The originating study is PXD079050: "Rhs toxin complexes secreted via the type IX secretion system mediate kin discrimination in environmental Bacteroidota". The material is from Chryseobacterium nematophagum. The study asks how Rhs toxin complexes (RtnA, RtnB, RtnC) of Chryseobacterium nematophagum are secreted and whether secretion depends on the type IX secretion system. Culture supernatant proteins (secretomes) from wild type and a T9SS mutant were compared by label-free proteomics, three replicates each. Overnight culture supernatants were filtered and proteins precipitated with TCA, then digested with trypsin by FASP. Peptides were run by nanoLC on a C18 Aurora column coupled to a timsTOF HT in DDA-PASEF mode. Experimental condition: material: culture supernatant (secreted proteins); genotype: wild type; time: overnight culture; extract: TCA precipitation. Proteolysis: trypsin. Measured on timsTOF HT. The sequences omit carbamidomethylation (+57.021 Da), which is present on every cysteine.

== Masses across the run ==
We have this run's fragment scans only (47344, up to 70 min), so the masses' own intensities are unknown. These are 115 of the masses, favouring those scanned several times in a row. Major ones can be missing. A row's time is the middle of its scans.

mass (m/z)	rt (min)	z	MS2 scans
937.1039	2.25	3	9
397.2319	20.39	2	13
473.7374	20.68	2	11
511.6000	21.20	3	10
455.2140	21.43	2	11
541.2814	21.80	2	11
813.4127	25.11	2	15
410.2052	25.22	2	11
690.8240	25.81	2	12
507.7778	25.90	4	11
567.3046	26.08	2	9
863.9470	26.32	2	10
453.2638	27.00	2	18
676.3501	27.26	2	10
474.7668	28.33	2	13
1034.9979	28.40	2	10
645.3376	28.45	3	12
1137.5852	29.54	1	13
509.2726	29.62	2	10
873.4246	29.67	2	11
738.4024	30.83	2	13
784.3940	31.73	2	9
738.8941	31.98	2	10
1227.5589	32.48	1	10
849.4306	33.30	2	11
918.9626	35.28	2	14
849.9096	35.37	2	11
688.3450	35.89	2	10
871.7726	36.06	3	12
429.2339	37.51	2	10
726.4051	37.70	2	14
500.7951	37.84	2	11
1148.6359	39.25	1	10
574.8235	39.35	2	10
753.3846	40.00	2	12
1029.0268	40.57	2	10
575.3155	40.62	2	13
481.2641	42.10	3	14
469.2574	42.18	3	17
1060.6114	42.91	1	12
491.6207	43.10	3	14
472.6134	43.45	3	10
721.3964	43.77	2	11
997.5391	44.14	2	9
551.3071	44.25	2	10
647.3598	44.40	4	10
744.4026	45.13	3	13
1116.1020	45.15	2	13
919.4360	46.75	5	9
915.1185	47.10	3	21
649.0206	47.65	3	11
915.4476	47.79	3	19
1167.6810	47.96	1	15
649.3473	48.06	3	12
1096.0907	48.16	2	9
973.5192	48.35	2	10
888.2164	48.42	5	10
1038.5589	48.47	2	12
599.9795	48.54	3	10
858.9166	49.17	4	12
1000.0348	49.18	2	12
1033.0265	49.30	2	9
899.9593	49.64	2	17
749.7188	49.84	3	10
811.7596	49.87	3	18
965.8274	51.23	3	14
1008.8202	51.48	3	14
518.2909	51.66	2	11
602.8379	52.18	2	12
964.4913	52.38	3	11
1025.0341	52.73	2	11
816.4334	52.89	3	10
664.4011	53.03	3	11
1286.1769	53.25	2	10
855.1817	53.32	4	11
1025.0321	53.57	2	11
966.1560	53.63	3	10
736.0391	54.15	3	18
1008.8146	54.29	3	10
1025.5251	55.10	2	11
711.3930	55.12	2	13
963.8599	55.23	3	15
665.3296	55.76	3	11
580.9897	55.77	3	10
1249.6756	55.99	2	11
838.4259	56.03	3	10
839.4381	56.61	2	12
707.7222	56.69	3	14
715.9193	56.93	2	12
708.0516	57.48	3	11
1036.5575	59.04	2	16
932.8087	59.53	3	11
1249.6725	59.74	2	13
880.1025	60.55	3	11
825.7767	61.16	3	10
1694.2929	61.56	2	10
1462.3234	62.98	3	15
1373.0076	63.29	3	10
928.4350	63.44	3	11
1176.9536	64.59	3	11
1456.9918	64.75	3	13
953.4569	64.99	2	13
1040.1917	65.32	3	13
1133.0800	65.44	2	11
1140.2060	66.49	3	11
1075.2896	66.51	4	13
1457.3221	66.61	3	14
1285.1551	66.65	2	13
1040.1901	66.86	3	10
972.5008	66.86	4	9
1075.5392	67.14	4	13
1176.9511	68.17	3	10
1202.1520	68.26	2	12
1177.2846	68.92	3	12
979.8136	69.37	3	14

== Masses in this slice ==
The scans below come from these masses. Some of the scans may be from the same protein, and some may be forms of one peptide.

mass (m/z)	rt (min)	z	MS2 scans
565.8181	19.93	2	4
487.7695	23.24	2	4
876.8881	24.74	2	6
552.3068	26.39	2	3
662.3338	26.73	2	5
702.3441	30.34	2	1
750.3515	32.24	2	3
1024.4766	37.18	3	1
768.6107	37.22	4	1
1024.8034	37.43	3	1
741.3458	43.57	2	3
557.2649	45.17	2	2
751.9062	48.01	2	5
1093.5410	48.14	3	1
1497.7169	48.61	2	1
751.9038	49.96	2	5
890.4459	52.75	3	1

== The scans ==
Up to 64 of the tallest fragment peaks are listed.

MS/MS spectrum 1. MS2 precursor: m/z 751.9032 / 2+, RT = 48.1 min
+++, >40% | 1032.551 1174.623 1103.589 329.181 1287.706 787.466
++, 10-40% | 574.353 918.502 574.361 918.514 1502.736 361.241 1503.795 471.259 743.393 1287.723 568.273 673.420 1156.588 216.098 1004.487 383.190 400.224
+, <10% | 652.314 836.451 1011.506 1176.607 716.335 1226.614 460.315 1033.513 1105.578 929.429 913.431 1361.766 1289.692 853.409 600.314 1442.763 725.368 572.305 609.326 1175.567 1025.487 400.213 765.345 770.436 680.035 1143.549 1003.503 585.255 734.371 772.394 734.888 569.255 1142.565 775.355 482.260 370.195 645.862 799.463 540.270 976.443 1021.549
Peak identities:
| m/z | ion |
|---|---|
| 361.241 | y3 +TLK |
| 460.315 | y4 +V |
| 574.353 | y5 +N |
| 673.420 | y6 +V |
| 787.466 | y7 +N |
| 918.502 | y8 +M |
| 1032.551 | y9 +N |
| 1103.589 | y10 +A |
| 1174.623 | y11 +A |
| 1287.706 | y12 +I |
| 216.098 | b2 +SQ |
| 329.181 | b3 +I |
| 400.224 | b4 +A |
| 471.259 | b5 +A |
| 716.335 | b7 +NM |
| 1142.565 | b11 |
| 770.436 | y7-NH3 |
| 383.190 | b4-NH3 |
| 568.273 | b6-NH3 |
| 1025.487 | b10-H2O |
| 743.393 | precursor-NH3++ |
Sequence: SQIAANMNVNVTLK (near certain, 99%)

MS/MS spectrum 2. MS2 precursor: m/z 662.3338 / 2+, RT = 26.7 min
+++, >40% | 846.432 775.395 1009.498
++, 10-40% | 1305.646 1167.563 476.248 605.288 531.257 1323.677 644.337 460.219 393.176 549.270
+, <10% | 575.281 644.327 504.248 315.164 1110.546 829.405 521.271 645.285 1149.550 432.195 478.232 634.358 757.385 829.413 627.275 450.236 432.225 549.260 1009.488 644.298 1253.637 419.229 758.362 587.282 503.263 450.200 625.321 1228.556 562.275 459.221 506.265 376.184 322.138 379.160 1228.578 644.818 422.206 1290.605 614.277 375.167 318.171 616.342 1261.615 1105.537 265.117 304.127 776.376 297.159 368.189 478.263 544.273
Peak identities:
| m/z | ion |
|---|---|
| 419.229 | y4 |
| 476.248 | y5 +G |
| 605.288 | y6 +Q(deam) |
| 775.395 | y8 +IG |
| 846.432 | y9 +A |
| 1009.498 | y10 +Y |
| 1110.546 | y11 +T |
| 1167.563 | y12 +G |
| 315.164 | b4 |
| 478.232 | b5 +Y |
| 549.270 | b6 +A |
| 459.221 | y5-NH3 |
| 587.282 | y6-H2O |
| 644.298 | y7-H2O |
| 645.285 | y7-NH3 |
| 757.385 | y8-H2O |
| 758.362 | y8-NH3 |
| 829.405 | y9-NH3 |
| 1149.550 | y12-H2O |
| 575.281 | y12-H2O++ |
| 297.159 | b4-H2O |
| 460.219 | b5-H2O |
| 531.257 | b6-H2O |
| 644.337 | b7-H2O |
| 450.236 | a5 |
| 521.271 | a6 |
| 265.117 | internal TY |
| 304.127 | internal GTY-H2O |
| 322.138 | internal GTY |
| 393.176 | internal GTYA |
Sequence: GVGTYAIGQ(deam)GTNGK (near certain, 98%)

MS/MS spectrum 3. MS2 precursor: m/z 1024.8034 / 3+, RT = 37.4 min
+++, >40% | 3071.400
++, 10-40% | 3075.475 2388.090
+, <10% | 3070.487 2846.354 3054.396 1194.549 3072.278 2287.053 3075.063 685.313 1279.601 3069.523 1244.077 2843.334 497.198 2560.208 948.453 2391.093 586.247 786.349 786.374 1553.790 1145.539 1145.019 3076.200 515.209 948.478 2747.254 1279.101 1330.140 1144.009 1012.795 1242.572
Peak identities:
| m/z | ion |
|---|---|
| 1553.790 | y14 |
| 2287.053 | y21 |
| 1144.009 | y21++ |
| 2388.090 | y22 +T |
| 1194.549 | y22++ |
| 1244.077 | y23++ +V |
| 1279.601 | y24++ +A |
| 1330.140 | y25++ +T |
| 2843.334 | y27 +PS |
| 948.453 | y27+++ |
| 515.209 | b5 |
| 586.247 | b6 +A |
| 685.313 | b7 +V |
| 786.374 | b8 +T |
| 497.198 | b5-H2O |
Sequence: NDPSTAVTPDGSFDN(deam)GIITHEYGHGISNR (likely, 75%) / other (long shot, 25%)

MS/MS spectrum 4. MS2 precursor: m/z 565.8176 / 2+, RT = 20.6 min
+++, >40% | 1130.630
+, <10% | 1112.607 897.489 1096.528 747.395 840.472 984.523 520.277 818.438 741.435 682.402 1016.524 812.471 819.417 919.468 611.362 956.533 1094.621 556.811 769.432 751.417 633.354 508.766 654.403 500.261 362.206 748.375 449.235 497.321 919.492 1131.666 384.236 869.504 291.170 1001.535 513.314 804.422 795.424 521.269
Peak identities:
| m/z | ion |
|---|---|
| 291.170 | y3 +GSK |
| 362.206 | y4 +A |
| 449.235 | y5 +S |
| 520.277 | y6 +A |
| 747.395 | y8 +LN |
| 804.422 | y9 +G |
| 384.236 | b4 |
| 497.321 | b5 +L |
| 611.362 | b6 +N |
| 682.402 | b7 +A |
| 769.432 | b8 +S |
| 840.472 | b9 +A |
| 897.489 | b10 +G |
| 984.523 | b11 +S |
| 751.417 | b8-H2O |
| 654.403 | a7 |
| 741.435 | a8 |
| 812.471 | a9 |
| 956.533 | a11 |
| 556.811 | precursor-H2O++ |
| 1130.630 | precursor |
Sequence: RGLGLNASAGSK (near certain, 99%)

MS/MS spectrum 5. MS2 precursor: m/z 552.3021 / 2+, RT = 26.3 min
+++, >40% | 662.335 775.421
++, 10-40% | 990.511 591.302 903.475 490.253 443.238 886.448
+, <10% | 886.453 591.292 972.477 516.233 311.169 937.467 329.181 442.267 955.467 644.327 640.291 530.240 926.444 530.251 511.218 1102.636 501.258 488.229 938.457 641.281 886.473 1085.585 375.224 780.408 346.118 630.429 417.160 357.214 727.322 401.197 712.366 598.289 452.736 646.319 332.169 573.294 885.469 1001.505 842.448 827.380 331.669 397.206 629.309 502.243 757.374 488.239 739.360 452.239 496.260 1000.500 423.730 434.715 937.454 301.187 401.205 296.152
Peak identities:
| m/z | ion |
|---|---|
| 375.224 | y3 +EVK |
| 490.253 | y4 +D |
| 591.302 | y5 +T |
| 296.152 | y5++ |
| 662.335 | y6 +A |
| 331.669 | y6++ |
| 775.421 | y7 +L |
| 903.475 | y8 +Q |
| 452.239 | y8++ |
| 990.511 | y9 +S |
| 329.181 | b3 +LSQ |
| 442.267 | b4 +L |
| 357.214 | y3-H2O |
| 573.294 | y5-H2O |
| 644.327 | y6-H2O |
| 885.469 | y8-H2O |
| 886.453 | y8-NH3 |
| 443.238 | y8-H2O++ |
| 311.169 | b3-H2O |
| 301.187 | a3 |
| 401.205 | internal LATD |
| 417.160 | internal ATDE |
Sequence: LSQLATDEVK (near certain, 99%)

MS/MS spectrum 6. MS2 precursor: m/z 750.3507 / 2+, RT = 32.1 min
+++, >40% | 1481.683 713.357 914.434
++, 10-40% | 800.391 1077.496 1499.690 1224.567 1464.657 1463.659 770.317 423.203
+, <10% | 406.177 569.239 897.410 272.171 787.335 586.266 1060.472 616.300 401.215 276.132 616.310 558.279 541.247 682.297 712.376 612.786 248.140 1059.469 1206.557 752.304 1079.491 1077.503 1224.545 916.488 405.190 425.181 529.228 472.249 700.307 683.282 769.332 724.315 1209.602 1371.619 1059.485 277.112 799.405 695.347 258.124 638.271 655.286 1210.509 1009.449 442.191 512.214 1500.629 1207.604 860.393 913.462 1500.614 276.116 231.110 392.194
Peak identities:
| m/z | ion |
|---|---|
| 272.171 | y2 +PR |
| 401.215 | y3 +Q(deam) |
| 472.249 | y4 +A |
| 616.300 | y6 +GS |
| 713.357 | y7 +P |
| 800.391 | y8 +S |
| 914.434 | y9 +N |
| 1077.496 | y10 +Y |
| 1224.567 | y11 +F |
| 612.786 | y11++ |
| 1371.619 | y12 +F |
| 276.132 | b2 +QF |
| 423.203 | b3 +F |
| 586.266 | b4 +Y |
| 700.307 | b5 +N |
| 787.335 | b6 +S |
| 695.347 | y7-H2O |
| 897.410 | y9-NH3 |
| 1059.485 | y10-H2O |
| 1060.472 | y10-NH3 |
| 1206.557 | y11-H2O |
| 258.124 | b2-H2O |
| 405.190 | b3-H2O |
| 406.177 | b3-NH3 |
| 569.239 | b4-NH3 |
| 682.297 | b5-H2O |
| 683.282 | b5-NH3 |
| 769.332 | b6-H2O |
| 770.317 | b6-NH3 |
| 1210.509 | b11-H2O |
| 248.140 | a2 |
| 1499.690 | precursor |
| 425.181 | internal FYN |
| 442.191 | internal PGSAQ(deam) |
| 512.214 | internal FYNS |
Sequence: QFFYNSPGSAQ(deam)PR (near certain, 99%)

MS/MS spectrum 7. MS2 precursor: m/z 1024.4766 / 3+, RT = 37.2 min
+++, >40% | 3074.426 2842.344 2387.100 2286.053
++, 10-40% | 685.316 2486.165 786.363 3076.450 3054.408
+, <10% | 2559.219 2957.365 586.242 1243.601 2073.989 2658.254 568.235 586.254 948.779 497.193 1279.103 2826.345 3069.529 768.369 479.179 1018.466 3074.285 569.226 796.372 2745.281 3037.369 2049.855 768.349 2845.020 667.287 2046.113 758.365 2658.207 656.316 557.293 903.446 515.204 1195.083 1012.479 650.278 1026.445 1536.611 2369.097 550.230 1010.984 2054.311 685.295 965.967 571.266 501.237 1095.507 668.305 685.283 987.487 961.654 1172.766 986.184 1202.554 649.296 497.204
Peak identities:
| m/z | ion |
|---|---|
| 903.446 | y8 |
| 2073.989 | y19 |
| 2286.053 | y21 +PD |
| 2387.100 | y22 +T |
| 2486.165 | y23 +V |
| 1243.601 | y23++ |
| 1279.103 | y24++ +A |
| 2658.254 | y25 +T |
| 2745.281 | y26 +S |
| 2842.344 | y27 +P |
| 2957.365 | y28 +D |
| 515.204 | b5 |
| 586.242 | b6 +A |
| 685.316 | b7 +V |
| 786.363 | b8 +T |
| 2369.097 | y22-H2O |
| 497.204 | b5-H2O |
| 568.235 | b6-H2O |
| 569.226 | b6-NH3 |
| 768.349 | b8-H2O |
| 758.365 | a8 |
| 1018.466 | precursor-H2O+++ |
| 557.293 | internal PSTAVT |
Sequence: NDPSTAVTPDGSFDNGIITHEYGHGISNR (very likely, 90%)

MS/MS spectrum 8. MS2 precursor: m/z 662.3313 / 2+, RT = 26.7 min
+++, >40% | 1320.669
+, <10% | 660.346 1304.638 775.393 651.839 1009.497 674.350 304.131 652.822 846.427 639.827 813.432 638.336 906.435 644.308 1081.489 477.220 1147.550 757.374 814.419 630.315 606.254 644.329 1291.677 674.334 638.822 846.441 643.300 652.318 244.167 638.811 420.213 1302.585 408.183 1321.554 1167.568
Peak identities:
| m/z | ion |
|---|---|
| 420.213 | y4 |
| 775.393 | y8 |
| 846.427 | y9 +A |
| 1009.497 | y10 +Y |
| 1167.568 | y12 +GT |
| 644.308 | y7-H2O |
| 757.374 | y8-H2O |
| 644.329 | b7-H2O |
Sequence: GVGTYAIGQGTN(deam)GK (toss-up, 50%) / other (toss-up, 50%)

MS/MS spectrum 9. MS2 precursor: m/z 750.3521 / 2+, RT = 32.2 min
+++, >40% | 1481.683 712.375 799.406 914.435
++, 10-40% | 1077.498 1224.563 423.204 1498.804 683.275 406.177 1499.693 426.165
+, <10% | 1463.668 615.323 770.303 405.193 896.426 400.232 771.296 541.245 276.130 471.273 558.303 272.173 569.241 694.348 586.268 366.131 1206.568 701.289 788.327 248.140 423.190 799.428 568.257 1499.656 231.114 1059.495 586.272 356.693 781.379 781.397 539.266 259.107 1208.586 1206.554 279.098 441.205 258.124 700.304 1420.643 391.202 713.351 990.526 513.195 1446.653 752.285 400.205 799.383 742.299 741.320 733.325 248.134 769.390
Same precursor as scan 6 and at about the same time. A modification may sit on another residue here, which would move the fragments between the two sites. Recurring here: that scan's b3, b4, y2, y9, y10 and y11.
Peak identities:
| m/z | ion |
|---|---|
| 272.173 | y2 +PR |
| 400.232 | y3 +Q |
| 471.273 | y4 +A |
| 558.303 | y5 +S |
| 615.323 | y6 +G |
| 712.375 | y7 +P |
| 356.693 | y7++ |
| 799.406 | y8 +S |
| 400.205 | y8++ |
| 914.435 | y9 +N(deam) |
| 1077.498 | y10 +Y |
| 1224.563 | y11 +F |
| 423.204 | b3 +QFF |
| 586.268 | b4 +Y |
| 701.289 | b5 +N(deam) |
| 788.327 | b6 +S |
| 781.397 | y8-H2O |
| 391.202 | y8-H2O++ |
| 896.426 | y9-H2O |
| 1059.495 | y10-H2O |
| 1206.554 | y11-H2O |
| 258.124 | b2-H2O |
| 259.107 | b2-NH3 |
| 405.193 | b3-H2O |
| 406.177 | b3-NH3 |
| 568.257 | b4-H2O |
| 569.241 | b4-NH3 |
| 683.275 | b5-H2O |
| 771.296 | b6-NH3 |
| 248.140 | a2 |
| 1499.693 | precursor |
| 279.098 | internal YN(deam) |
| 366.131 | internal YN(deam)S |
| 426.165 | internal FYN(deam) |
Sequence: QFFYN(deam)SPGSAQPR (near certain, 99%)

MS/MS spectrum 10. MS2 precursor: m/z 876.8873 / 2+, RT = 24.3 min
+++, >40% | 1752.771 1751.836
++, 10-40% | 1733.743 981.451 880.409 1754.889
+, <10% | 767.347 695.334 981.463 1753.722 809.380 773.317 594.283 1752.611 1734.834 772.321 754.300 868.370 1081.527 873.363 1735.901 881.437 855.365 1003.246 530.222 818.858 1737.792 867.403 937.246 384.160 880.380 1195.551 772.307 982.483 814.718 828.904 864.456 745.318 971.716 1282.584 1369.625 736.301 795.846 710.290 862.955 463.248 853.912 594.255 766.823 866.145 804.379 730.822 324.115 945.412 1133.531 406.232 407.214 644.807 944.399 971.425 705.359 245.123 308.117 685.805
Peak identities:
| m/z | ion |
|---|---|
| 594.283 | y6 |
| 695.334 | y7 +T |
| 809.380 | y8 +N |
| 880.409 | y9 +A |
| 981.463 | y10 +T |
| 1195.551 | y12 +DV |
| 1282.584 | y13 +S |
| 1369.625 | y14 +S |
| 384.160 | b3 +YGY |
| 772.321 | b7 |
| 873.363 | b8 +T |
| 944.399 | b9 +A |
| 245.123 | y2-NH3 |
| 754.300 | b7-H2O |
| 855.365 | b8-H2O |
| 868.370 | precursor-NH3++ |
| 1752.771 | precursor |
Sequence: YGYSSDVTANTTSGSSR (near certain, 99%)

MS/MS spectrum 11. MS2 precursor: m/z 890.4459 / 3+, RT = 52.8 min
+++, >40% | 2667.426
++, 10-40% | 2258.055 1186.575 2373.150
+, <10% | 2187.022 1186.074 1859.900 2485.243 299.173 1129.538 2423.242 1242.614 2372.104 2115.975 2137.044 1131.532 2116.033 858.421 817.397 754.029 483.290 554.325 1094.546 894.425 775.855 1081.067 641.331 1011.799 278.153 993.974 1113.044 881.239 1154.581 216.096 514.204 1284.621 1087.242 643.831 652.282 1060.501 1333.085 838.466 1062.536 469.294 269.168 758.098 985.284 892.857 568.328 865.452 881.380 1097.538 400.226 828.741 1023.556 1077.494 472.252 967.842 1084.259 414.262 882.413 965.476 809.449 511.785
Peak identities:
| m/z | ion |
|---|---|
| 894.425 | y16++ |
| 993.974 | y18++ +QA |
| 2115.975 | y19 +E |
| 2187.022 | y20 +A |
| 2258.055 | y21 +A |
| 1186.074 | y22++ +L |
| 1242.614 | y23++ +I |
| 828.741 | y23+++ |
| 299.173 | b3 +NAI |
| 483.290 | b5 +LA |
| 554.325 | b6 +A |
| 1186.575 | y22++ iso1 |
Sequence: NAILAAEQAATSGVDKCM(ox)IWSAFAK (very likely, 90%)

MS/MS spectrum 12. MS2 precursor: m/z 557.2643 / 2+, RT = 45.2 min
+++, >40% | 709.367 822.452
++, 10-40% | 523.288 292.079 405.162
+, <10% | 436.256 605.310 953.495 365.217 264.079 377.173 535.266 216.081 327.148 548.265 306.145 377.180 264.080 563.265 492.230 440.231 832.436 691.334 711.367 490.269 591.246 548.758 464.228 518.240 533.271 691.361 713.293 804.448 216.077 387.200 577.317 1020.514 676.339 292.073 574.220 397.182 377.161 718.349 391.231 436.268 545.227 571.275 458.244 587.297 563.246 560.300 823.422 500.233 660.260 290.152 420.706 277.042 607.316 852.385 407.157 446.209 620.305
Peak identities:
| m/z | ion |
|---|---|
| 365.217 | y3 +FAK |
| 436.256 | y4 +A |
| 523.288 | y5 +S |
| 709.367 | y6 +W |
| 822.452 | y7 +I |
| 953.495 | y8 +M |
| 292.079 | b2 +CM |
| 405.162 | b3 +I |
| 591.246 | b4 +W |
| 691.361 | y6-H2O |
| 804.448 | y7-H2O |
| 660.260 | b5-H2O |
| 264.080 | a2 |
| 563.246 | a4 |
| 548.265 | precursor-H2O++ |
| 290.152 | internal AFA |
| 306.145 | internal SAF |
| 377.180 | internal SAFA |
| 387.200 | internal IWS |
| 518.240 | internal MIWS |
Sequence: CMIWSAFAK (near certain, 99%)

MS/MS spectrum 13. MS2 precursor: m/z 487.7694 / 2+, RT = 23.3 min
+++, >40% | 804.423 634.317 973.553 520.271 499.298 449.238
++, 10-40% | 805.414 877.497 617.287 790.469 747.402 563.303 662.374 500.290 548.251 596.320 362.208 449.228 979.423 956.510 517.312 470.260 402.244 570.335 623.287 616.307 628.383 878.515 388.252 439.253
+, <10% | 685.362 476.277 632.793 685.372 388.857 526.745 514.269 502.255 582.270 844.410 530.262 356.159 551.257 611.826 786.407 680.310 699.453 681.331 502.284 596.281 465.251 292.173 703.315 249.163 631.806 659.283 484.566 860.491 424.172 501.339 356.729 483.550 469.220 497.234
Against scan 4, the neutral mass is about 156.10 Da lighter. The peaks in common include scan 4's y4, y5, y6, y8 and y9.
Peak identities:
| m/z | ion |
|---|---|
| 362.208 | y4 |
| 449.238 | y5 +S |
| 520.271 | y6 +A |
| 634.317 | y7 +N |
| 747.402 | y8 +L |
| 804.423 | y9 +G |
| 616.307 | y7-H2O |
| 617.287 | y7-NH3 |
| 786.407 | y9-H2O |
Sequence: GLGLNASAGSK (near certain, 99%)

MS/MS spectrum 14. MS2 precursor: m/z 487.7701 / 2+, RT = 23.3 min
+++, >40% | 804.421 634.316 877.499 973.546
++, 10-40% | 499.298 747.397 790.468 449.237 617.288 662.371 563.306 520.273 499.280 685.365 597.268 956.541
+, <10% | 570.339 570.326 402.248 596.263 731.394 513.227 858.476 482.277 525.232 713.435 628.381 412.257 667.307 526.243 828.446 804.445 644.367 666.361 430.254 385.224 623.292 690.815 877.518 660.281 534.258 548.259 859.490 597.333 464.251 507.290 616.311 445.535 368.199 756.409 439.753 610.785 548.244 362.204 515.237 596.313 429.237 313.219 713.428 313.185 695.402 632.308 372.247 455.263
The same precursor as scan 13 and at about the same time. Shared peaks include that scan's y4, y5, y6, y7, y8 and y9.
Peak identities:
| m/z | ion |
|---|---|
| 362.204 | y4 |
| 449.237 | y5 +S |
| 520.273 | y6 +A |
| 634.316 | y7 +N |
| 747.397 | y8 +L |
| 804.421 | y9 +G |
| 455.263 | b5 |
| 616.311 | y7-H2O |
| 617.288 | y7-NH3 |
| 596.313 | b7-NH3 |
| 666.361 | b8-H2O |
Sequence: GLGLNASAGSK (near certain, 99%)

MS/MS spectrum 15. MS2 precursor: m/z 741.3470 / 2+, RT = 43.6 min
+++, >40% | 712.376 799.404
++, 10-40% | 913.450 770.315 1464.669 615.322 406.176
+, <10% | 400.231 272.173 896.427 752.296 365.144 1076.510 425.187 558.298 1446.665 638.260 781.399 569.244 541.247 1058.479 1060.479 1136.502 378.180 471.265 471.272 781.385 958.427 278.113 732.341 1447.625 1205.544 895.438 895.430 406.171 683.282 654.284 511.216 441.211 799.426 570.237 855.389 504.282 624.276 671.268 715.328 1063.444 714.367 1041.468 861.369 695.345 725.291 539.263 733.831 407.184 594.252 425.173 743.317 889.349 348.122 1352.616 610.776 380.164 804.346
Compared with scan 9, the neutral mass is about 18.01 Da lighter. Shared peaks include that scan's y2, y3, y4, y5, y6, y7 and y8. Shifted by that mass: scan 9's b5 to 683.282, b6 to 770.315.
Peak identities:
| m/z | ion |
|---|---|
| 272.173 | y2 +PR |
| 400.231 | y3 +Q |
| 471.265 | y4 +A |
| 558.298 | y5 +S |
| 615.322 | y6 +G |
| 712.376 | y7 +P |
| 799.404 | y8 +S |
| 913.450 | y9 +N |
| 1076.510 | y10 +Y |
| 406.176 | b3 +(pyro)-QFF |
| 569.244 | b4 +Y |
| 683.282 | b5 +N |
| 770.315 | b6 +S |
| 695.345 | y7-NH3 |
| 781.399 | y8-H2O |
| 895.438 | y9-H2O |
| 896.427 | y9-NH3 |
| 752.296 | b6-H2O |
| 378.180 | a3 |
| 541.247 | a4 |
| 732.341 | precursor-H2O++ |
| 278.113 | internal YN |
| 365.144 | internal YNS |
| 441.211 | internal PGSAQ |
Sequence: (pyro)-QFFYNSPGSAQPR (near certain, 99%)

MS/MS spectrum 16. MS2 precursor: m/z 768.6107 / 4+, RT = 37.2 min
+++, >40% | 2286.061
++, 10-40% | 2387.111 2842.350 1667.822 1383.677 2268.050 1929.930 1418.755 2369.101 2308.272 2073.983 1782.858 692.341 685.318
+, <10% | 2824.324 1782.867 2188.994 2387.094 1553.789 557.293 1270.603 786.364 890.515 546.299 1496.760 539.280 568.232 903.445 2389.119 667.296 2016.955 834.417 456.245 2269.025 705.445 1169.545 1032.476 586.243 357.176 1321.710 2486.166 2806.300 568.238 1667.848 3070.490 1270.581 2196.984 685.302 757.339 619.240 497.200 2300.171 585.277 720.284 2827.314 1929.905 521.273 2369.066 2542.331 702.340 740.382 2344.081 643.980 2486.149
Same neutral mass as scan 7, at another charge and at about the same time. The peaks in common include that scan's b7, b8, y8, y19, y21, y22, y23 and y27.
Peak identities:
| m/z | ion |
|---|---|
| 546.299 | y5 |
| 740.382 | y7 +GH |
| 903.445 | y8 +Y |
| 1032.476 | y9 +E |
| 1169.545 | y10 +H |
| 585.277 | y10++ |
| 1270.603 | y11 +T |
| 1383.677 | y12 +I |
| 692.341 | y12++ |
| 1496.760 | y13 +I |
| 1553.789 | y14 +G |
| 1667.822 | y15 +N |
| 834.417 | y15++ |
| 1782.858 | y16 +D |
| 1929.930 | y17 +F |
| 643.980 | y17+++ |
| 2016.955 | y18 +S |
| 2073.983 | y19 +G |
| 2188.994 | y20 +D |
| 2286.061 | y21 +P |
| 2387.094 | y22 +T |
| 2486.166 | y23 +V |
| 2842.350 | y27 |
| 586.243 | b6 |
| 685.318 | b7 +V |
| 786.364 | b8 +T |
| 2268.050 | y21-H2O |
| 2269.025 | y21-NH3 |
| 2369.101 | y22-H2O |
| 2824.324 | y27-H2O |
| 497.200 | b5-H2O |
| 568.238 | b6-H2O |
| 667.296 | b7-H2O |
| 357.176 | internal PSTA |
| 456.245 | internal PSTAV |
| 557.293 | internal PSTAVT |
| 619.240 | internal PDGSFD |
Sequence: NDPSTAVTPDGSFDNGIITHEYGHGISNR (near certain, 99%)

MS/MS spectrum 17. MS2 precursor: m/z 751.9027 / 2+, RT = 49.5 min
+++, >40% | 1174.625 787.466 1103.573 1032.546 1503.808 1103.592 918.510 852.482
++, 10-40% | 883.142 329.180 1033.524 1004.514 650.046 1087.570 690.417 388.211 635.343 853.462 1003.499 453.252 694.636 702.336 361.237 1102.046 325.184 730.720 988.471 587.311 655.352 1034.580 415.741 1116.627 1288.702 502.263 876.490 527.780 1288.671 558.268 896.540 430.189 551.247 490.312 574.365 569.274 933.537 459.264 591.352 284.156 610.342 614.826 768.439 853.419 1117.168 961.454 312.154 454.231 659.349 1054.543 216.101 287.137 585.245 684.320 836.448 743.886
The same precursor as scan 1. Recurring here: that scan's b3, y3, y5, y7, y8, y9, y10 and y11.
Peak identities:
| m/z | ion |
|---|---|
| 361.237 | y3 +TLK |
| 574.365 | y5 +NV |
| 787.466 | y7 +NV |
| 918.510 | y8 +M |
| 1032.546 | y9 +N |
| 1103.592 | y10 +A |
| 1174.625 | y11 +A |
| 216.101 | b2 +SQ |
| 329.180 | b3 +I |
| 635.343 | y12-H2O++ |
| 312.154 | b3-NH3 |
| 453.252 | b5-H2O |
| 454.231 | b5-NH3 |
Sequence: SQIAANMNVNVTLK (near certain, 99%)

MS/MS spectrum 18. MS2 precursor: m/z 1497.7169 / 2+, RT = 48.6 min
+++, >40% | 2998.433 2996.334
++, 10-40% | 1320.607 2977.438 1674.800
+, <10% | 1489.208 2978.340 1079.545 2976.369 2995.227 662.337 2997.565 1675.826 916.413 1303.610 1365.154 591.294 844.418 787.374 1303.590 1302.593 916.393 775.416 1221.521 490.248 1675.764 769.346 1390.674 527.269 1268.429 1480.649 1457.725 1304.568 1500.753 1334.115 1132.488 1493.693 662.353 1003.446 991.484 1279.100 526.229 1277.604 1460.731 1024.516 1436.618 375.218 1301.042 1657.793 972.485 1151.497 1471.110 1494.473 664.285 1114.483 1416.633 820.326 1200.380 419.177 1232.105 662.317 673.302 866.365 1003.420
Relative to scan 5, this peptide measures about 1890.83 Da heavier. Recurring here: scan 5's y3, y4, y5, y6 and y7.
Peak identities:
| m/z | ion |
|---|---|
| 375.218 | y3 +EVK |
| 490.248 | y4 +D |
| 591.294 | y5 +T |
| 662.337 | y6 +A |
| 775.416 | y7 +L |
| 1674.800 | y15 |
| 787.374 | b7 |
| 916.393 | b8 +E |
| 1003.420 | b9 +S |
| 1221.521 | b11 +FA |
| 1320.607 | b12 +V |
| 972.485 | y9-H2O |
| 1657.793 | y15-NH3 |
| 769.346 | b7-H2O |
| 1132.488 | b10-H2O |
| 1302.593 | b12-H2O |
| 1303.590 | b12-NH3 |
| 1489.208 | precursor-NH3++ |
Sequence: TNINDQTESFAVPAECNLSQLATDEVK (very likely, 90%)

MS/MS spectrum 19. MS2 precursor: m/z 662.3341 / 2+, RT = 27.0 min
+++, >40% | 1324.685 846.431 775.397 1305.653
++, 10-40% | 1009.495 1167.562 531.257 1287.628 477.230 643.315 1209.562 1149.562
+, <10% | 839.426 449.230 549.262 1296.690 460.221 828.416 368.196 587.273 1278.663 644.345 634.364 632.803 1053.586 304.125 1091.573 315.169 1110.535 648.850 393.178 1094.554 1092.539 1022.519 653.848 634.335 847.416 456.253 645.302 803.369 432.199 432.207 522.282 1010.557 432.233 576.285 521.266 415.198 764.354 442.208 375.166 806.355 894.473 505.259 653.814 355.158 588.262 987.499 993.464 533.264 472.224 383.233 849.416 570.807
The same precursor as scan 2 and at about the same time. A modification may sit on another residue here, which would move the fragments between the two sites. Shared peaks include scan 2's b4, b6, y8, y9, y10, y11 and y12.
Peak identities:
| m/z | ion |
|---|---|
| 477.230 | y5 |
| 775.397 | y8 +IGQ |
| 846.431 | y9 +A |
| 1009.495 | y10 +Y |
| 505.259 | y10++ |
| 1110.535 | y11 +T |
| 1167.562 | y12 +G |
| 315.169 | b4 |
| 549.262 | b6 +YA |
| 847.416 | b9 +IGQ |
| 587.273 | y6-H2O |
| 588.262 | y6-NH3 |
| 828.416 | y9-H2O |
| 1092.539 | y11-H2O |
| 1149.562 | y12-H2O |
| 460.221 | b5-H2O |
| 531.257 | b6-H2O |
| 644.345 | b7-H2O |
| 987.499 | b11-H2O |
| 653.814 | precursor-NH3++ |
| 393.178 | internal GTYA |
Sequence: GVGTYAIGQGTN(deam)GK (very likely, 85%) / other (long shot, 15%)

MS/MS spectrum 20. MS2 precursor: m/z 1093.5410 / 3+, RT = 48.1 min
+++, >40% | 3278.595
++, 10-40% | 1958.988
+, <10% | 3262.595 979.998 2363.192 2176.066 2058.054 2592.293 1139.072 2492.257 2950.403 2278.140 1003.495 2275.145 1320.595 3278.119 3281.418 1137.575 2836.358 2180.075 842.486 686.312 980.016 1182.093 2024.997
Peak identities:
| m/z | ion |
|---|---|
| 1958.988 | y18 |
| 979.998 | y18++ |
| 2058.054 | y19 +V |
| 2363.192 | y22 +SFA |
| 1182.093 | y22++ |
| 2492.257 | y23 +E |
| 2836.358 | y26 +DQT |
| 2950.403 | y27 +N |
| 686.312 | b6 |
| 1320.595 | b12 |
| 3278.595 | precursor |
Sequence: TNINDQTESFAVPAECNLSQLATDEVKGVK (toss-up, 60%) / other (toss-up, 40%)

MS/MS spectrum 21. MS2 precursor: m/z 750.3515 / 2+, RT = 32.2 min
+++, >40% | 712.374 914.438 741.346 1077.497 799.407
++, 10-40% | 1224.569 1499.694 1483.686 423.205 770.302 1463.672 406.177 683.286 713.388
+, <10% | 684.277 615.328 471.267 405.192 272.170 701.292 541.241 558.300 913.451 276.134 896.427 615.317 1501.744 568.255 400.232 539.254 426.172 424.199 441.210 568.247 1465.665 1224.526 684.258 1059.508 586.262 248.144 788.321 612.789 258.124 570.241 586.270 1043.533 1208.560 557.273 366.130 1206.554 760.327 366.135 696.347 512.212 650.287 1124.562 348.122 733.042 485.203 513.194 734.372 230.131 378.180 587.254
The same precursor as scan 9 and at about the same time. Shared peaks include scan 9's y4, y5, y6, y7, y8, y9, y10 and y11.
Peak identities:
| m/z | ion |
|---|---|
| 272.170 | y2 +PR |
| 400.232 | y3 +Q |
| 471.267 | y4 +A |
| 558.300 | y5 +S |
| 615.317 | y6 +G |
| 712.374 | y7 +P |
| 799.407 | y8 +S |
| 914.438 | y9 +N(deam) |
| 1077.497 | y10 +Y |
| 539.254 | y10++ |
| 1224.569 | y11 +F |
| 612.789 | y11++ |
| 276.134 | b2 +QF |
| 423.205 | b3 +F |
| 586.270 | b4 +Y |
| 701.292 | b5 +N(deam) |
| 788.321 | b6 +S |
| 896.427 | y9-H2O |
| 1206.554 | y11-H2O |
| 258.124 | b2-H2O |
| 405.192 | b3-H2O |
| 406.177 | b3-NH3 |
| 568.255 | b4-H2O |
| 683.286 | b5-H2O |
| 684.258 | b5-NH3 |
| 770.302 | b6-H2O |
| 248.144 | a2 |
| 760.327 | a6 |
| 741.346 | precursor-H2O++ |
| 1499.694 | precursor |
| 348.122 | internal YN(deam)S-H2O |
| 366.130 | internal YN(deam)S |
| 441.210 | internal PGSAQ |
Sequence: QFFYN(deam)SPGSAQPR (near certain, 99%)

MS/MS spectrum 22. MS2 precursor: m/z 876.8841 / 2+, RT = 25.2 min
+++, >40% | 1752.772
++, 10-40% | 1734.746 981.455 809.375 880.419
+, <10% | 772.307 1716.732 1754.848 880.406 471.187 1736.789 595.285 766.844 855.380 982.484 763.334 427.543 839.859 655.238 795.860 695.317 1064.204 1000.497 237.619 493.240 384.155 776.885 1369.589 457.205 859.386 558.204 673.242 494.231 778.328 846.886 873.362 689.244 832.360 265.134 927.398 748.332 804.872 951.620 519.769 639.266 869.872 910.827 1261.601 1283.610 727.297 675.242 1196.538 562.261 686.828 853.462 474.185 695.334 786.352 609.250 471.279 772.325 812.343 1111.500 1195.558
Same precursor as scan 10. Recurring here: scan 10's b3, b7, b8, y7, y8, y9, y10 and y12.
Peak identities:
| m/z | ion |
|---|---|
| 493.240 | y5 |
| 695.334 | y7 +TT |
| 809.375 | y8 +N |
| 880.406 | y9 +A |
| 981.455 | y10 +T |
| 1195.558 | y12 +DV |
| 766.844 | y15++ +YSS |
| 384.155 | b3 +YGY |
| 471.187 | b4 +S |
| 673.242 | b6 +SD |
| 772.307 | b7 +V |
| 873.362 | b8 +T |
| 786.352 | y16-H2O++ |
| 655.238 | b6-H2O |
| 1752.772 | precursor |
Sequence: YGYSSDVTANTTSGSSR (near certain, 99%)

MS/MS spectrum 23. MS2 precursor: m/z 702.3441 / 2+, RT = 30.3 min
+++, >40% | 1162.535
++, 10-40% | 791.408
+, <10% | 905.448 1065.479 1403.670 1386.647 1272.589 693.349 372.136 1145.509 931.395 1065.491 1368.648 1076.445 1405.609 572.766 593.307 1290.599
Peak identities:
| m/z | ion |
|---|---|
| 593.307 | y5 |
| 791.408 | y7 +PT |
| 905.448 | y8 +N |
| 1065.479 | y9 +C |
| 1162.535 | y10 +P |
| 1290.599 | y11 +Q |
| 1145.509 | y10-NH3 |
| 572.766 | y10-H2O++ |
| 1272.589 | y11-H2O |
| 1403.670 | precursor |
| 372.136 | internal PCN |
Sequence: LQPCNPTFVDGR (near certain, 99%)

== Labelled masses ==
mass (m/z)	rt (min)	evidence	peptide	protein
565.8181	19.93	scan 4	RGLGLNASAGSK	T9SS C-terminal target domain-containing protein (A0A3M7L755)
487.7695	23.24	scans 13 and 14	GLGLNASAGSK	T9SS C-terminal target domain-containing protein (A0A3M7L755)
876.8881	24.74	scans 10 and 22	YGYSSDVTANTTSGSSR	T9SS C-terminal target domain-containing protein (A0A3M7L755)
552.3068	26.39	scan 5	LSQLATDEVK	T9SS C-terminal target domain-containing protein (A0A3M7L755)
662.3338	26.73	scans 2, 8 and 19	GVGTYAIGQ(deam)GTNGK	T9SS C-terminal target domain-containing protein (A0A3M7L755)
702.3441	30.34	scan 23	LQPCNPTFVDGR	T9SS C-terminal target domain-containing protein (A0A3M7L755)
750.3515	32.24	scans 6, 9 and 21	QFFYN(deam)SPGSAQPR	T9SS C-terminal target domain-containing protein (A0A3M7L755)
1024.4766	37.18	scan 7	NDPSTAVTPDGSFDNGIITHEYGHGISNR	T9SS C-terminal target domain-containing protein (A0A3M7L755)
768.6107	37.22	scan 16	NDPSTAVTPDGSFDNGIITHEYGHGISNR	T9SS C-terminal target domain-containing protein (A0A3M7L755)
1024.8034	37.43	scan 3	NDPSTAVTPDGSFDN(deam)GIITHEYGHGISNR (uncertain)	T9SS C-terminal target domain-containing protein (A0A3M7L755), if the peptide is right
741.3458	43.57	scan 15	(pyro)-QFFYNSPGSAQPR	T9SS C-terminal target domain-containing protein (A0A3M7L755)
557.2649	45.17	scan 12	CMIWSAFAK	T9SS C-terminal target domain-containing protein (A0A3M7L755)
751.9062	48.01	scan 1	SQIAANMNVNVTLK	T9SS C-terminal target domain-containing protein (A0A3M7L755)
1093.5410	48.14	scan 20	TNINDQTESFAVPAECNLSQLATDEVKGVK (uncertain)	T9SS C-terminal target domain-containing protein (A0A3M7L755), if the peptide is right
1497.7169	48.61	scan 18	TNINDQTESFAVPAECNLSQLATDEVK	T9SS C-terminal target domain-containing protein (A0A3M7L755)
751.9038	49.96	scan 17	SQIAANMNVNVTLK	T9SS C-terminal target domain-containing protein (A0A3M7L755)
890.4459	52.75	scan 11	NAILAAEQAATSGVDKCM(ox)IWSAFAK	T9SS C-terminal target domain-containing protein (A0A3M7L755)

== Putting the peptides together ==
- Scans 1, 2, 4, 5, 6, 7, 9, 10, 11, 12, 13, 14, 15, 16, 17, 18, 19, 21, 22 and 23: 12 peptides of T9SS C-terminal target domain-containing protein (D1632_13320, A0A3M7L755). These scans cover residues 405-417, 524-566, 609-622, 680-696 and 707-782 of its 866 residues. Scans 3, 8 and 20 may belong here too.